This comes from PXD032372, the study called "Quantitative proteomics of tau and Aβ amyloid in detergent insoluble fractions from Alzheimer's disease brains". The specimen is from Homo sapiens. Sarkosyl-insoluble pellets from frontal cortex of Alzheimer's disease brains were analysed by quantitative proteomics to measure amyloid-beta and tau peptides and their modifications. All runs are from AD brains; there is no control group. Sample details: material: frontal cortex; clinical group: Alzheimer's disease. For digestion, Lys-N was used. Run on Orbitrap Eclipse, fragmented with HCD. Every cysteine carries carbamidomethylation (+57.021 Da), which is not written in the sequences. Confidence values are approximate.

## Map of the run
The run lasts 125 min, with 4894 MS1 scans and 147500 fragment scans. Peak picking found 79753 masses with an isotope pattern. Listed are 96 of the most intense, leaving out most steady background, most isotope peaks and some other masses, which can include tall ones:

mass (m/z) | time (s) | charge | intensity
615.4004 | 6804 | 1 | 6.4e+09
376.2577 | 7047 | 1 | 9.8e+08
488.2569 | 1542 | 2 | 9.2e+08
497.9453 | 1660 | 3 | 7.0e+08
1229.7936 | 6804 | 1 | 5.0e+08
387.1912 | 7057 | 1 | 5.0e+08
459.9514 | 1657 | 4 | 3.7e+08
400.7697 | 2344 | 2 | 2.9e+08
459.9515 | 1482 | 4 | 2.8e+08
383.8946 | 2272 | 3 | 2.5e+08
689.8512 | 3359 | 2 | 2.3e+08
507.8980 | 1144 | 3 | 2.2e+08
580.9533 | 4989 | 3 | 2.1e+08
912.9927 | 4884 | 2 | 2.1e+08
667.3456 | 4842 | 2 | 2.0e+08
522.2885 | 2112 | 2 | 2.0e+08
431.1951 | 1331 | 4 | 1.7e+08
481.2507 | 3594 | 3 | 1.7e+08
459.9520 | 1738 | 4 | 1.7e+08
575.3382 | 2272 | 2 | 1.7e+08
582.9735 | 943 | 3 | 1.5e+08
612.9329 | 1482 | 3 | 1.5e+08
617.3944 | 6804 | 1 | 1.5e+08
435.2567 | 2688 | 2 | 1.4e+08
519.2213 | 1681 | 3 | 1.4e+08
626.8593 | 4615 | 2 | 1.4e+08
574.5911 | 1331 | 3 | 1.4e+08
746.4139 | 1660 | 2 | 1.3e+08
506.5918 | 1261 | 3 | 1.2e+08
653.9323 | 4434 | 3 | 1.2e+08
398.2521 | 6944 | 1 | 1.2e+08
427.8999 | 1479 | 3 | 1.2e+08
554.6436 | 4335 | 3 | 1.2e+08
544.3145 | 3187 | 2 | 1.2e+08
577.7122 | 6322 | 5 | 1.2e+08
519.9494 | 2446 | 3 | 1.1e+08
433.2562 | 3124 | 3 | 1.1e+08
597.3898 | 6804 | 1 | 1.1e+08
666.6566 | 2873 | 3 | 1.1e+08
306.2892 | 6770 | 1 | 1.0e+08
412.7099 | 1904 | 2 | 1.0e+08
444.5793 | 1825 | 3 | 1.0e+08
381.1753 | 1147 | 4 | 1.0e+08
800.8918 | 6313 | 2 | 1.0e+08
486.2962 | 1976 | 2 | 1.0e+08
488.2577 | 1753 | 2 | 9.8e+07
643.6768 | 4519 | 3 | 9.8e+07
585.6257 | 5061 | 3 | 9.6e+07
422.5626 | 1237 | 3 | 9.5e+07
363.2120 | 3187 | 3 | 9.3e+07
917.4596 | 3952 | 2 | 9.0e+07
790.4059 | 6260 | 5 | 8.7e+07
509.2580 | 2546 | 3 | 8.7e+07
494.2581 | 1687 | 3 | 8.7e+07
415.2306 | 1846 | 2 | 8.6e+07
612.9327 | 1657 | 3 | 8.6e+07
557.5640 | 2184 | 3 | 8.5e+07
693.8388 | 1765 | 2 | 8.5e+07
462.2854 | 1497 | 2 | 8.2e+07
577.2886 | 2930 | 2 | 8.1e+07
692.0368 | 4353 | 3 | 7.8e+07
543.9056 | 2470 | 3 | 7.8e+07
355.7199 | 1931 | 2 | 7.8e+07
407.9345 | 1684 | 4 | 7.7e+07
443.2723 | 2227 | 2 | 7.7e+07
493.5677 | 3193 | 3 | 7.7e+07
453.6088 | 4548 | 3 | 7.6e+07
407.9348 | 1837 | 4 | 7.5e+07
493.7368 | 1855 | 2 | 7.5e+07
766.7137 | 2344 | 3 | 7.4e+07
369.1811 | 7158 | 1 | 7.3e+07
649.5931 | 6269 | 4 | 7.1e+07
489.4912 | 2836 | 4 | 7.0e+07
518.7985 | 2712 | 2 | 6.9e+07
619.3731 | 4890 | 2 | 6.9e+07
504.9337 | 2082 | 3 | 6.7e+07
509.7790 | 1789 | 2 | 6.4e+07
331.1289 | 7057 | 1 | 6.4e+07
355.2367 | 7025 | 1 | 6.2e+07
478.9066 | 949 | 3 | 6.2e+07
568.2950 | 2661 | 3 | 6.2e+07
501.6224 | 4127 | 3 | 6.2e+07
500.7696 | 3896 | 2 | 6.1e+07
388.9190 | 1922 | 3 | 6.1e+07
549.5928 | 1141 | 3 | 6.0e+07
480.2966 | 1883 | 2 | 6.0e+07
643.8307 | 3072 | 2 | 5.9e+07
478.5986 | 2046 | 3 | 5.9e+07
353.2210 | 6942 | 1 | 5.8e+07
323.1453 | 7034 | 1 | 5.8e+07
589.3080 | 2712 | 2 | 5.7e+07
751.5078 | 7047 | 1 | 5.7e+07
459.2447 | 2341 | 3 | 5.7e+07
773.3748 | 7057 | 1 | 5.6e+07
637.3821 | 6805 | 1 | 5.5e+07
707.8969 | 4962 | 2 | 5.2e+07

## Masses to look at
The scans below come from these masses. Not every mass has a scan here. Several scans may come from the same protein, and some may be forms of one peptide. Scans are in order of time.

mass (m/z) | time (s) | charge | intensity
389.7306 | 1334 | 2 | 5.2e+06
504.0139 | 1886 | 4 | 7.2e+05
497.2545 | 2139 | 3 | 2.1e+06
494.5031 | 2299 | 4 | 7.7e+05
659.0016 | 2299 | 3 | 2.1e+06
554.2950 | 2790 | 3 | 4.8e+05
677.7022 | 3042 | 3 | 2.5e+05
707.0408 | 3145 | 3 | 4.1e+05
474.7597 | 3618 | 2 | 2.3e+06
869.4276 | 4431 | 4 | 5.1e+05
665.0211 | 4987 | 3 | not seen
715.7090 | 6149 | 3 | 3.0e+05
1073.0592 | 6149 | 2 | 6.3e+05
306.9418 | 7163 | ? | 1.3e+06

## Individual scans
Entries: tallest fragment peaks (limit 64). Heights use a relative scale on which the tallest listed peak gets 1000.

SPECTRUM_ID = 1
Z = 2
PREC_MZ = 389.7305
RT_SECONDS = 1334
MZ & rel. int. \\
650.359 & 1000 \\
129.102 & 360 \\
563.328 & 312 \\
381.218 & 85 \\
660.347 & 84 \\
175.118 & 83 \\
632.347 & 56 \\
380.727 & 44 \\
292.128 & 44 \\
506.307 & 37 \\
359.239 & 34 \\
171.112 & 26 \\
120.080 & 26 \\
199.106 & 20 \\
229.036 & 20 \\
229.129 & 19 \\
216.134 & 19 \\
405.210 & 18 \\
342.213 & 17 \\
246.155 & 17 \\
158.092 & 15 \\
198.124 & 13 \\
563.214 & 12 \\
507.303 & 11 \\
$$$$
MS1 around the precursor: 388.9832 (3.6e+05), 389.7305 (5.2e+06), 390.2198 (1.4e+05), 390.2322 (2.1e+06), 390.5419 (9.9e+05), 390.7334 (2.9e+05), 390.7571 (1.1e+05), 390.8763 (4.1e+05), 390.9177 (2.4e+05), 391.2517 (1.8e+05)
Possible peptides:
1. KSGFLAR	0.99
Labelled peaks:
- 175.118: y1
- 246.155: y2
- 359.239: y3
- 506.307: y4
- 563.328: y5
- 650.359: y6
- 216.134: b2
- 158.092: y1-NH3
- 229.129: y2-NH3
- 342.213: y3-NH3
- 632.347: y6-H2O
- 198.124: b2-H2O
- 199.106: b2-NH3
- 380.727: prec-H2O²⁺
- 381.218: prec-NH3²⁺
- 292.128: internal SGF
- 405.210: internal SGFL
- 120.080: immonium F

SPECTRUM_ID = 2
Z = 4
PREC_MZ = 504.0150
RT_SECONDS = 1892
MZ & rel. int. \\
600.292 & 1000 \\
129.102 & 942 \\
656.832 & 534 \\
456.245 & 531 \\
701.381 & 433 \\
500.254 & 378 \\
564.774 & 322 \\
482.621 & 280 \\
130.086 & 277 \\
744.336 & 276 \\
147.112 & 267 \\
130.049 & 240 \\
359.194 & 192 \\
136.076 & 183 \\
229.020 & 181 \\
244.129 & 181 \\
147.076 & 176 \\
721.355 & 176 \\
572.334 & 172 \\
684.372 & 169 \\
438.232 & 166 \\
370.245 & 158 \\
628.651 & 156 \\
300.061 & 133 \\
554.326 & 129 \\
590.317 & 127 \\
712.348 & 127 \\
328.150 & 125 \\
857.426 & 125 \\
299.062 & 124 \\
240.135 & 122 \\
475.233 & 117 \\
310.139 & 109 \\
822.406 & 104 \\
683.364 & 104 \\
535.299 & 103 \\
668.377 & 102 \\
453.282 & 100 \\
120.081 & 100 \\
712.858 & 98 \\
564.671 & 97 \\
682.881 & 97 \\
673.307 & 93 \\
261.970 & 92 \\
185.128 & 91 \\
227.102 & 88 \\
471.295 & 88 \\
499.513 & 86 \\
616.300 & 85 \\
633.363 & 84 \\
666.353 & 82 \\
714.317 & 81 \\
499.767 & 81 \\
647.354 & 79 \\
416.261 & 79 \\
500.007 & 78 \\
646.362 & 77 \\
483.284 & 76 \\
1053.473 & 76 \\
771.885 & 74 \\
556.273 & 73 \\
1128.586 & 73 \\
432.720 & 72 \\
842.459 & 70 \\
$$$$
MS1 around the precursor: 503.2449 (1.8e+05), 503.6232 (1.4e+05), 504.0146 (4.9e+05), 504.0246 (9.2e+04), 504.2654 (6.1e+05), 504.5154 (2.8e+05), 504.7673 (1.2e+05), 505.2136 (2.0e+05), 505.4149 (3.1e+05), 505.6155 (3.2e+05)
Possible peptides:
1. KQITTELAEHRSYPPDK	0.99
Labelled peaks:
- 147.112: y1
- 359.194: y3
- 456.245: y4
- 500.254: y8²⁺
- 564.774: y9²⁺
- 600.292: y10²⁺
- 656.832: y11²⁺
- 438.232: y11³⁺
- 721.355: y12²⁺
- 771.885: y13²⁺
- 822.406: y14²⁺
- 370.245: b3
- 471.295: b4
- 572.334: b5
- 701.381: b6
- 129.102: y1-H2O
- 130.086: y1-NH3
- 244.129: y2-H2O
- 556.273: y9-NH3²⁺
- 712.348: y12-H2O²⁺
- 240.135: b2-NH3
- 120.081: b2-H2O²⁺
- 453.282: b4-H2O
- 554.326: b5-H2O
- 683.364: b6-H2O
- 499.513: prec-H2O⁴⁺
- 499.767: prec-NH3⁴⁺
- 185.128: internal LA
- 310.139: internal PPD
- 136.076: immonium Y

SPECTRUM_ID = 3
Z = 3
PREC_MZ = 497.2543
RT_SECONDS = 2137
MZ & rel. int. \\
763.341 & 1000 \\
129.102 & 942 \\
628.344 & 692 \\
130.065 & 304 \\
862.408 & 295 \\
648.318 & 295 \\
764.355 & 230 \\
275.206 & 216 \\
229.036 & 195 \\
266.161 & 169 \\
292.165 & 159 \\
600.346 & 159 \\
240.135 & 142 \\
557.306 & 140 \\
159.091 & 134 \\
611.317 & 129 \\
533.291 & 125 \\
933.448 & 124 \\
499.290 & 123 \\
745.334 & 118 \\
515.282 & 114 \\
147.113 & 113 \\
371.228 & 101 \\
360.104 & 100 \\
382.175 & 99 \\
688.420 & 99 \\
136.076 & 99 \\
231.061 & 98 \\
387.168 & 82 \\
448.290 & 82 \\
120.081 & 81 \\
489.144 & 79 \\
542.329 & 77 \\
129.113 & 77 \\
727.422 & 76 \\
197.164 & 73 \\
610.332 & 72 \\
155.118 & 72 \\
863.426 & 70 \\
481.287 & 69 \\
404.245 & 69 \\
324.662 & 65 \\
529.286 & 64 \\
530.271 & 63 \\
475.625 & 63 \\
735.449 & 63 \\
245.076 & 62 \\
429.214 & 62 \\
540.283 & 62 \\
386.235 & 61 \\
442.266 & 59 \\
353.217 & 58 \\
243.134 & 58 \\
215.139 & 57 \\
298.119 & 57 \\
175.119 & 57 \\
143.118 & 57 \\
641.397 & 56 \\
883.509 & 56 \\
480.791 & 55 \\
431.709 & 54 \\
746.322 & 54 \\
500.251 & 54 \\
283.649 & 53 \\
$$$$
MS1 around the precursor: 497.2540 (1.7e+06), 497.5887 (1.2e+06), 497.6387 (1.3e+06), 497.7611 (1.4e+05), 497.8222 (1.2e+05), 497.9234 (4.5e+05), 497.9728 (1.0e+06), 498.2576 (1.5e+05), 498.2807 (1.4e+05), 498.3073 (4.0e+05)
Possible peptides:
1. KLEWAVDDEEKK	0.99
Labelled peaks:
- 147.113: y1
- 275.206: y2
- 404.245: y3
- 533.291: y4
- 648.318: y5
- 324.662: y5²⁺
- 763.341: y6
- 382.175: y6²⁺
- 862.408: y7
- 431.709: y7²⁺
- 933.448: y8
- 371.228: b3
- 557.306: b4
- 628.344: b5
- 129.102: y1-H2O
- 386.235: y3-H2O
- 515.282: y4-H2O
- 745.334: y6-H2O
- 746.322: y6-NH3
- 353.217: b3-H2O
- 540.283: b4-NH3
- 610.332: b5-H2O
- 611.317: b5-NH3
- 600.346: a5
- 215.139: internal LE-CO
- 231.061: internal DD
- 243.134: internal LE
- 245.076: internal DE
- 360.104: internal DDE
- 429.214: internal LEW
- 489.144: internal DDEE
- 500.251: internal LEWA
- 159.091: immonium W

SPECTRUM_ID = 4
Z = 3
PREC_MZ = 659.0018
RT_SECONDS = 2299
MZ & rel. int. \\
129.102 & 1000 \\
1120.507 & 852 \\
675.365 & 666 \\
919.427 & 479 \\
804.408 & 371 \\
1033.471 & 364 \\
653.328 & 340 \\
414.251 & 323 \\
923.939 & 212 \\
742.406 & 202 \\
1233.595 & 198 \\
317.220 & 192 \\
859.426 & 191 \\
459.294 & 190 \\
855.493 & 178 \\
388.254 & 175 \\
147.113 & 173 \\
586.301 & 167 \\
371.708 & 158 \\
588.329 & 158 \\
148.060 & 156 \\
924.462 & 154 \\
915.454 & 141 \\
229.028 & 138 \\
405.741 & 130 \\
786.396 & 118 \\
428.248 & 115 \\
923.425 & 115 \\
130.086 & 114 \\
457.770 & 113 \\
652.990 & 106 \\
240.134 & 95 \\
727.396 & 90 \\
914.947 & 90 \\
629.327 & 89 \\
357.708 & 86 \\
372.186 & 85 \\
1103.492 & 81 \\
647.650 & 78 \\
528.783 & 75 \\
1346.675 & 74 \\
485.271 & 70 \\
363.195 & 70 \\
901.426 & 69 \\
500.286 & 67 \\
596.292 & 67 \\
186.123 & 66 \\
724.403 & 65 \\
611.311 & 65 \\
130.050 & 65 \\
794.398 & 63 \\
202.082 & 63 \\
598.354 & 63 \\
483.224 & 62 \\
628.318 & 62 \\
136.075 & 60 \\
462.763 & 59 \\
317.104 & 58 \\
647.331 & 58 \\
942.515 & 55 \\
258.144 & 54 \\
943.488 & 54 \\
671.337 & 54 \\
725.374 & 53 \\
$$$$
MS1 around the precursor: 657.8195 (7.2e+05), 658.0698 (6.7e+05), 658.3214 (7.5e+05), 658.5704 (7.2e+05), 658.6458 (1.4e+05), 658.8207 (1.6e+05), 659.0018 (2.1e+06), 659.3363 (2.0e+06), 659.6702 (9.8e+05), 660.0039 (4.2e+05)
Possible peptides:
1. KEGGKELLSNDESEAAGLK	0.99
Labelled peaks:
- 147.113: y1
- 317.220: y3
- 388.254: y4
- 459.294: y5
- 588.329: y6
- 675.365: y7
- 804.408: y8
- 919.427: y9
- 1033.471: y10
- 1120.507: y11
- 1233.595: y12
- 1346.675: y13
- 859.426: y17²⁺
- 923.939: y18²⁺
- 258.144: b2
- 372.186: b4
- 500.286: b5
- 629.327: b6
- 742.406: b7
- 371.708: b7²⁺
- 855.493: b8
- 428.248: b8²⁺
- 942.515: b9
- 528.783: b10²⁺
- 586.301: b11²⁺
- 914.947: b18²⁺
- 129.102: y1-H2O
- 130.086: y1-NH3
- 786.396: y8-H2O
- 901.426: y9-H2O
- 1103.492: y11-NH3
- 915.454: y18-NH3²⁺
- 240.134: b2-H2O
- 611.311: b6-H2O
- 724.403: b7-H2O
- 725.374: b7-NH3
- 363.195: b7-NH3²⁺
- 462.763: b9-H2O²⁺
- 652.990: prec-H2O³⁺
- 653.328: prec-NH3³⁺
- 186.123: internal GK
- 202.082: internal SN

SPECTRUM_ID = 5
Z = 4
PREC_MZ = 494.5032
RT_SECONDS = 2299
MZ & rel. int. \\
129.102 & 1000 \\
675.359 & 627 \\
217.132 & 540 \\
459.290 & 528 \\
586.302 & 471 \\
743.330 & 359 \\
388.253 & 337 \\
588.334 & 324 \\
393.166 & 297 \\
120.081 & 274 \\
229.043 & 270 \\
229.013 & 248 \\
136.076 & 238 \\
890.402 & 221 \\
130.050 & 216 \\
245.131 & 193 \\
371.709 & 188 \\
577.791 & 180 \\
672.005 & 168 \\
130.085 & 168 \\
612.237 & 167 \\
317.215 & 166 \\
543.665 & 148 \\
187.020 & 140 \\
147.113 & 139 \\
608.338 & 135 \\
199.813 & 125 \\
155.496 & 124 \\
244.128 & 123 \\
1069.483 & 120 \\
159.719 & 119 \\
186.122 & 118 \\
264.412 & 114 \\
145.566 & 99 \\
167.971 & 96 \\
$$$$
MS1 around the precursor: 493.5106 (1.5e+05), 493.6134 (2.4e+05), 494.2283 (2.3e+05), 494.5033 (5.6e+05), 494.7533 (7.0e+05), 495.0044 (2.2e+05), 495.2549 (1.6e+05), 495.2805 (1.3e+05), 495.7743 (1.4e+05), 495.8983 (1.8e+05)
The same neutral mass as scan 4, in a different charge state and at about the same time. The peaks in common include scan 4's b7²⁺, b11²⁺, y1, y3, y4, y5, y6 and y7.
Possible peptides:
1. KEGGKELLSNDESEAAGLK	0.90
Labelled peaks:
- 147.113: y1
- 317.215: y3
- 388.253: y4
- 459.290: y5
- 588.334: y6
- 675.359: y7
- 371.709: b7²⁺
- 586.302: b11²⁺
- 129.102: y1-H2O
- 130.085: y1-NH3
- 577.791: b11-NH3²⁺

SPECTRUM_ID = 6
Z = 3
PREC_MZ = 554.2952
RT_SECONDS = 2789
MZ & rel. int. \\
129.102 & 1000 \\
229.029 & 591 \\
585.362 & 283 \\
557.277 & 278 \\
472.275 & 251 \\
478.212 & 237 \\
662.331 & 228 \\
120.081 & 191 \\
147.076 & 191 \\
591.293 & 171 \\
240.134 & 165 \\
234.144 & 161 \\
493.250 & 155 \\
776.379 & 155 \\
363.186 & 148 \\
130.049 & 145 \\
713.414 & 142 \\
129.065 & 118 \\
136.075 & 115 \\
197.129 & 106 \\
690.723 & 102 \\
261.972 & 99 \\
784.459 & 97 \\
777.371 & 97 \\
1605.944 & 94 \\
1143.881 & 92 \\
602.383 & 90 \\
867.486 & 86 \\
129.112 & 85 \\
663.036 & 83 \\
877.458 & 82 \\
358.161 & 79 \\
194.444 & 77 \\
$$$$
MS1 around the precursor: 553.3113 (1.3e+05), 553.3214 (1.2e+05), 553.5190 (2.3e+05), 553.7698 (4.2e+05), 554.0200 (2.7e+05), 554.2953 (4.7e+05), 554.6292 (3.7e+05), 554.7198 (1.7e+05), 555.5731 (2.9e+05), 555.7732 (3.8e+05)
Possible peptides:
1. KTIEIQATNALDEKS	0.99
Labelled peaks:
- 234.144: y2
- 363.186: y3
- 478.212: y4
- 591.293: y5
- 662.331: y6
- 776.379: y7
- 472.275: b4
- 585.362: b5
- 713.414: b6
- 784.459: b7
- 867.486: b8-H2O
- 358.161: internal LDE

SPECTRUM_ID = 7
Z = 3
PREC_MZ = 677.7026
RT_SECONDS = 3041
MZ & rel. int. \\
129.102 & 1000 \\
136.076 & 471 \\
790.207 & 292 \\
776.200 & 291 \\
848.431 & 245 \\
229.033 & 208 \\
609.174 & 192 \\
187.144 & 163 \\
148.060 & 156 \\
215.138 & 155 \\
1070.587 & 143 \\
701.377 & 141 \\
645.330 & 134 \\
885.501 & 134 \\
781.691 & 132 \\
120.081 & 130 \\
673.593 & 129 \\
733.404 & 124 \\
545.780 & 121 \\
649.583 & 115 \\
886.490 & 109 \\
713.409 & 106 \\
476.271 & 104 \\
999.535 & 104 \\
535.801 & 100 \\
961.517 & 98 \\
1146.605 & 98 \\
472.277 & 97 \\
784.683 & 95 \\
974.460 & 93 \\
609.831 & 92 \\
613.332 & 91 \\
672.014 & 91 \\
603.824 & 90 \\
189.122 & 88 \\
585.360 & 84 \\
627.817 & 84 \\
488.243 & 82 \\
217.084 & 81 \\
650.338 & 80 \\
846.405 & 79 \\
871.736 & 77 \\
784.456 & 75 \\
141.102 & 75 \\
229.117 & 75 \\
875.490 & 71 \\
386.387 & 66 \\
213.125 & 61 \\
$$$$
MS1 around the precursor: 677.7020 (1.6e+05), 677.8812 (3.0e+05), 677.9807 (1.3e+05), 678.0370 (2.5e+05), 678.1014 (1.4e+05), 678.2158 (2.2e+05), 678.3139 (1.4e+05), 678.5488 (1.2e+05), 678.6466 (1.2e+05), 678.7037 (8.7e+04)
Against scan 6, this peptide measures about 370.22 Da heavier. Recurring here: that scan's b4, b5, b6 and b7. Moved by the same mass: that scan's y3 to 733.404 (y6 here), y4 to 848.431 (y7 here), y5 to 961.517 (y8 here), y7 to 1146.605 (y10 here).
Possible peptides:
1. KTIEIQATNALDEKSKLE	0.99
Labelled peaks:
- 148.060: y1
- 476.271: y4
- 733.404: y6
- 848.431: y7
- 961.517: y8
- 1146.605: y10
- 472.277: b4
- 585.360: b5
- 713.409: b6
- 784.456: b7
- 885.501: b8
- 999.535: b9
- 1070.587: b10
- 535.801: b10²⁺
- 213.125: b2-NH3

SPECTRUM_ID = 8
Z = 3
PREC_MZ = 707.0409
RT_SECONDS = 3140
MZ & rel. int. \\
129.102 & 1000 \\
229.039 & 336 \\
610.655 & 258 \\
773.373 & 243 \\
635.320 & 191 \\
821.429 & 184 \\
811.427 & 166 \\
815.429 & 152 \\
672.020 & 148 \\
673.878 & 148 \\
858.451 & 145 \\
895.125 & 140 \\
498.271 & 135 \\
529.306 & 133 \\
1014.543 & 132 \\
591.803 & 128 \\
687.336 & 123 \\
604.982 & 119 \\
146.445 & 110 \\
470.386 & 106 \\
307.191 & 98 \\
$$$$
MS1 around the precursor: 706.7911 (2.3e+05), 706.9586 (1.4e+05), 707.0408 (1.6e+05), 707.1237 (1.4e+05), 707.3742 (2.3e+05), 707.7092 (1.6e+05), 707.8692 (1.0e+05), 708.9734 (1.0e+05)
Possible peptides:
1. KALSEEDLKNAVSVHHALAS	0.90
Labelled peaks:
- 498.271: y5
- 635.320: y6
- 821.429: y8
- 673.878: y13²⁺
- 529.306: b5
- 773.373: b7
- 1014.543: b9
- 811.427: b15²⁺
- 591.803: b11-NH3²⁺

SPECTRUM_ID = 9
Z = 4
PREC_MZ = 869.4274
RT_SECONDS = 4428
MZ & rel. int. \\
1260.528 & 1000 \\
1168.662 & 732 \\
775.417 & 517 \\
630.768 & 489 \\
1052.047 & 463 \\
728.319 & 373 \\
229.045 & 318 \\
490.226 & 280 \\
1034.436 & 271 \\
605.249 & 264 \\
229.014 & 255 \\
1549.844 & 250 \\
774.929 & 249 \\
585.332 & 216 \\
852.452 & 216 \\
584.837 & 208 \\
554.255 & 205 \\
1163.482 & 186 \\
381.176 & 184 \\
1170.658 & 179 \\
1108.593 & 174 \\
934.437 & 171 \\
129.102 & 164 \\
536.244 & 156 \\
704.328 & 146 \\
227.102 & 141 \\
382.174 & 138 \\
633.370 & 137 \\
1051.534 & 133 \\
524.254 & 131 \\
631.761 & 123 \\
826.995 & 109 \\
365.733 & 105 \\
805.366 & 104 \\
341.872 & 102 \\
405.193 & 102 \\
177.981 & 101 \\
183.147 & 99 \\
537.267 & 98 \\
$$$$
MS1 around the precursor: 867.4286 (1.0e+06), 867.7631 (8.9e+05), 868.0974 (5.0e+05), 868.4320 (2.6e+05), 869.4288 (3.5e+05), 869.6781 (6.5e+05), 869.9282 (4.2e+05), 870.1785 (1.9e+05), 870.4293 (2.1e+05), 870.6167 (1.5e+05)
Possible peptides:
1. KVNRLLDSLEPPGEPGPSTNIPENDTVDGREE	0.90
Labelled peaks:
- 490.226: y4
- 605.249: y5
- 704.328: y6
- 805.366: y7
- 1034.436: y9
- 1163.482: y10
- 1260.528: y11
- 630.768: y11²⁺
- 1168.662: b10
- 584.837: b10²⁺
- 633.370: b11²⁺
- 774.929: b14²⁺
- 1051.534: b20²⁺
- 852.452: b24³⁺
- 227.102: internal EP
- 381.176: internal EPPG
- 554.255: internal PGPSTN

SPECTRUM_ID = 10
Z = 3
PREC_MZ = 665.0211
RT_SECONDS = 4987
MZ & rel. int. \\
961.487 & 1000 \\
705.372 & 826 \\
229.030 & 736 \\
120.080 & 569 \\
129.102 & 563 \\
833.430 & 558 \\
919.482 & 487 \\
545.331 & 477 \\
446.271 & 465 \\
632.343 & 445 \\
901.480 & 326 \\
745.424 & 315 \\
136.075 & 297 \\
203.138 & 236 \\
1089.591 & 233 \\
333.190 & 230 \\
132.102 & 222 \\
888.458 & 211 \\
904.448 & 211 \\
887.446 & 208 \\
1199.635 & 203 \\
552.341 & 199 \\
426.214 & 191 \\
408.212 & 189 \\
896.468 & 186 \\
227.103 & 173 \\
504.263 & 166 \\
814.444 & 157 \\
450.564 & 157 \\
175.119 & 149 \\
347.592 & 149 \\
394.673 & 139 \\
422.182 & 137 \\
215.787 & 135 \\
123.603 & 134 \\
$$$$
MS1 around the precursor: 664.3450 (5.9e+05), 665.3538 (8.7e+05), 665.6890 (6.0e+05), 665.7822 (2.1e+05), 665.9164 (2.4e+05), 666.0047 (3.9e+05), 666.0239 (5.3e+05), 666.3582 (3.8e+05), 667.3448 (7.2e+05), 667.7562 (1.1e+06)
Possible peptides:
1. KGMTTLLSSLGAQCVIASR	0.99
Labelled peaks:
- 175.119: y1
- 333.190: y3
- 446.271: y4
- 545.331: y5
- 705.372: y6
- 833.430: y7
- 961.487: y9
- 632.343: b6
- 745.424: b7
- 919.482: b9
- 1089.591: b11
- 887.446: y8-NH3
- 814.444: b8-H2O
- 408.212: b8-NH3²⁺
- 901.480: b9-H2O

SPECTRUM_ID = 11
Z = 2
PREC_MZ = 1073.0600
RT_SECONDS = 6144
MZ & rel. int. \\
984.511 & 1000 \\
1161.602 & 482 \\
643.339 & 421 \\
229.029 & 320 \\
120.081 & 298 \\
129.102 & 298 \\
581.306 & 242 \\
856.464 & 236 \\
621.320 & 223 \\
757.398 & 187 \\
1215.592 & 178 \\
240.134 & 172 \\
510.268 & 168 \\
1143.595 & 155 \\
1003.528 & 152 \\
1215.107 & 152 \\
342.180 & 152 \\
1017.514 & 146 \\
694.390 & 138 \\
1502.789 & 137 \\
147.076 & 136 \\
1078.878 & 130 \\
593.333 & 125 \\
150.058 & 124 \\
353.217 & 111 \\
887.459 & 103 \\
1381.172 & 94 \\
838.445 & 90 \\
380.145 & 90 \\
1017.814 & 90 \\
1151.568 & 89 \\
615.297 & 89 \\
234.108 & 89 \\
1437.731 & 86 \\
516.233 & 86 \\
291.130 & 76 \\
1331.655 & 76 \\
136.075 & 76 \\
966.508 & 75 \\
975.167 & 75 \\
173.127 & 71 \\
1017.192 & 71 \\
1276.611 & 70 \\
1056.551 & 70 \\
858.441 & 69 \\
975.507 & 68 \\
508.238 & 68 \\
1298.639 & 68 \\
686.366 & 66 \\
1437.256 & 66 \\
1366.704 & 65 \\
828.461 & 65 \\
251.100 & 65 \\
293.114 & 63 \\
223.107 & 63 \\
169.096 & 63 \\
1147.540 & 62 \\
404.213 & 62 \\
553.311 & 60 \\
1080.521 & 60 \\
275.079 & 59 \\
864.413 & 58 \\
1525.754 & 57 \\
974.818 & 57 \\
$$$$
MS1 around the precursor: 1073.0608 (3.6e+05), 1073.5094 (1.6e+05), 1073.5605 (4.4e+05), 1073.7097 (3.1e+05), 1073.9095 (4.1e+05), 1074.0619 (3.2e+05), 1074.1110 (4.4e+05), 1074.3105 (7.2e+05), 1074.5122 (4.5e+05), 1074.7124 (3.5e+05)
Possible peptides:
1. KINCVAAVFSAPPFPAAIGSQ	0.99
Labelled peaks:
- 147.076: y1
- 234.108: y2
- 291.130: y3
- 404.213: y4
- 643.339: y7
- 887.459: y9
- 984.511: y10
- 686.366: b6
- 757.398: b7
- 856.464: b8
- 1003.528: b9
- 1161.602: b11
- 581.306: b11²⁺
- 1502.789: b14
- 966.508: y10-H2O
- 838.445: b8-H2O
- 1143.595: b11-H2O
- 621.320: b12-NH3²⁺
- 169.096: internal AP
- 240.134: internal PAA
- 275.079: internal NC
- 342.180: internal PPF
- 353.217: internal PAAI
- 510.268: internal PPFPA
- 120.081: immonium F

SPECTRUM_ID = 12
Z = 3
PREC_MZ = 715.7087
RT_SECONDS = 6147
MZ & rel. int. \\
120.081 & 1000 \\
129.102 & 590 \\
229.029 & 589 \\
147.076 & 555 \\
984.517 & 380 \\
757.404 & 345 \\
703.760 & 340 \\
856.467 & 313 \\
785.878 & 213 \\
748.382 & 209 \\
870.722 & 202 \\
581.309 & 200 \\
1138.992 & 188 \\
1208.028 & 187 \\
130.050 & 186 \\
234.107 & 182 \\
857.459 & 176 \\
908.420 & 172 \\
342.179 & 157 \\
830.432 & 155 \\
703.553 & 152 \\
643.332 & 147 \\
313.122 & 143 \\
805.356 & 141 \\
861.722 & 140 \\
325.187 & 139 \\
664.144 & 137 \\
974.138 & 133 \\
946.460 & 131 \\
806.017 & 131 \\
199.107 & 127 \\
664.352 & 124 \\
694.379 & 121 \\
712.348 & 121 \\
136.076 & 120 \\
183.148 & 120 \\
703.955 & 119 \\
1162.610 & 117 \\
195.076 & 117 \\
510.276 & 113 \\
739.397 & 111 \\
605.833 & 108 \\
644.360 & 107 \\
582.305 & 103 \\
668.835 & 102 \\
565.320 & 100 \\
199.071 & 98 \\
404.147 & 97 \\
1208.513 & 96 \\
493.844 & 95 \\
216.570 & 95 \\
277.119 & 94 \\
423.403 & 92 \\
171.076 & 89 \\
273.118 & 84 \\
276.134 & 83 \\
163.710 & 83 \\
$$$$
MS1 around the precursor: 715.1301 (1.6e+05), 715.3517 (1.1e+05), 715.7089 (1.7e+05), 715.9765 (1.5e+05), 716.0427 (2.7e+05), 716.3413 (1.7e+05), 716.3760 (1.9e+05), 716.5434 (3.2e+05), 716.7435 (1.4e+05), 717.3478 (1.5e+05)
The same neutral mass as scan 11, at another charge and at about the same time. The peaks in common include that scan's b7, b8, b11²⁺, y1, y2, y7 and y10.
Possible peptides:
1. KINCVAAVFSAPPFPAAIGSQ	0.90
Labelled peaks:
- 147.076: y1
- 234.107: y2
- 643.332: y7
- 984.517: y10
- 757.404: b7
- 856.467: b8
- 581.309: b11²⁺
- 130.050: y1-NH3
- 273.118: y3-H2O
- 739.397: b7-H2O
- 342.179: internal PPF
- 120.081: immonium F

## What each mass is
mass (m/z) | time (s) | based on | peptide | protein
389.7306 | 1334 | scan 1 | KSGFLAR | PSD3
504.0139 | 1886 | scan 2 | KQITTELAEHRSYPPDK | PSD3
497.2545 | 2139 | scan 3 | KLEWAVDDEEKK | PSD3
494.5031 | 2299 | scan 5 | KEGGKELLSNDESEAAGLK | PSD3
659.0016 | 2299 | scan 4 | KEGGKELLSNDESEAAGLK | PSD3
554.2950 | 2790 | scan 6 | KTIEIQATNALDEKS | LZTFL1
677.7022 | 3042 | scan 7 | KTIEIQATNALDEKSKLE | LZTFL1
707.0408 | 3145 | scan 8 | KALSEEDLKNAVSVHHALAS | PSD3
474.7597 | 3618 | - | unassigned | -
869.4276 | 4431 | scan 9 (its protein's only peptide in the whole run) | KVNRLLDSLEPPGEPGPSTNIPENDTVDGREE | TFG (rests on one peptide)
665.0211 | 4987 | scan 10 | KGMTTLLSSLGAQCVIASR | DECR1
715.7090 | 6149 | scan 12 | KINCVAAVFSAPPFPAAIGSQ | PSD3
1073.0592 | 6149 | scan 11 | KINCVAAVFSAPPFPAAIGSQ | PSD3
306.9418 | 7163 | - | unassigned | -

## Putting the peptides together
- Scans 1, 2, 3, 4, 5, 8, 11 and 12: 6 peptides of PH and SEC7 domain-containing protein 3 (PSD3, Q9NYI0). These scans cover residues 735-746, 788-794, 835-854, 892-912, 941-957 and 989-1007 of its 1048 residues.
- Scans 6 and 7: 2 peptides of Leucine zipper transcription factor-like protein 1 (LZTFL1, Q9NQ48). These scans cover residues 169-186 of its 299 residues.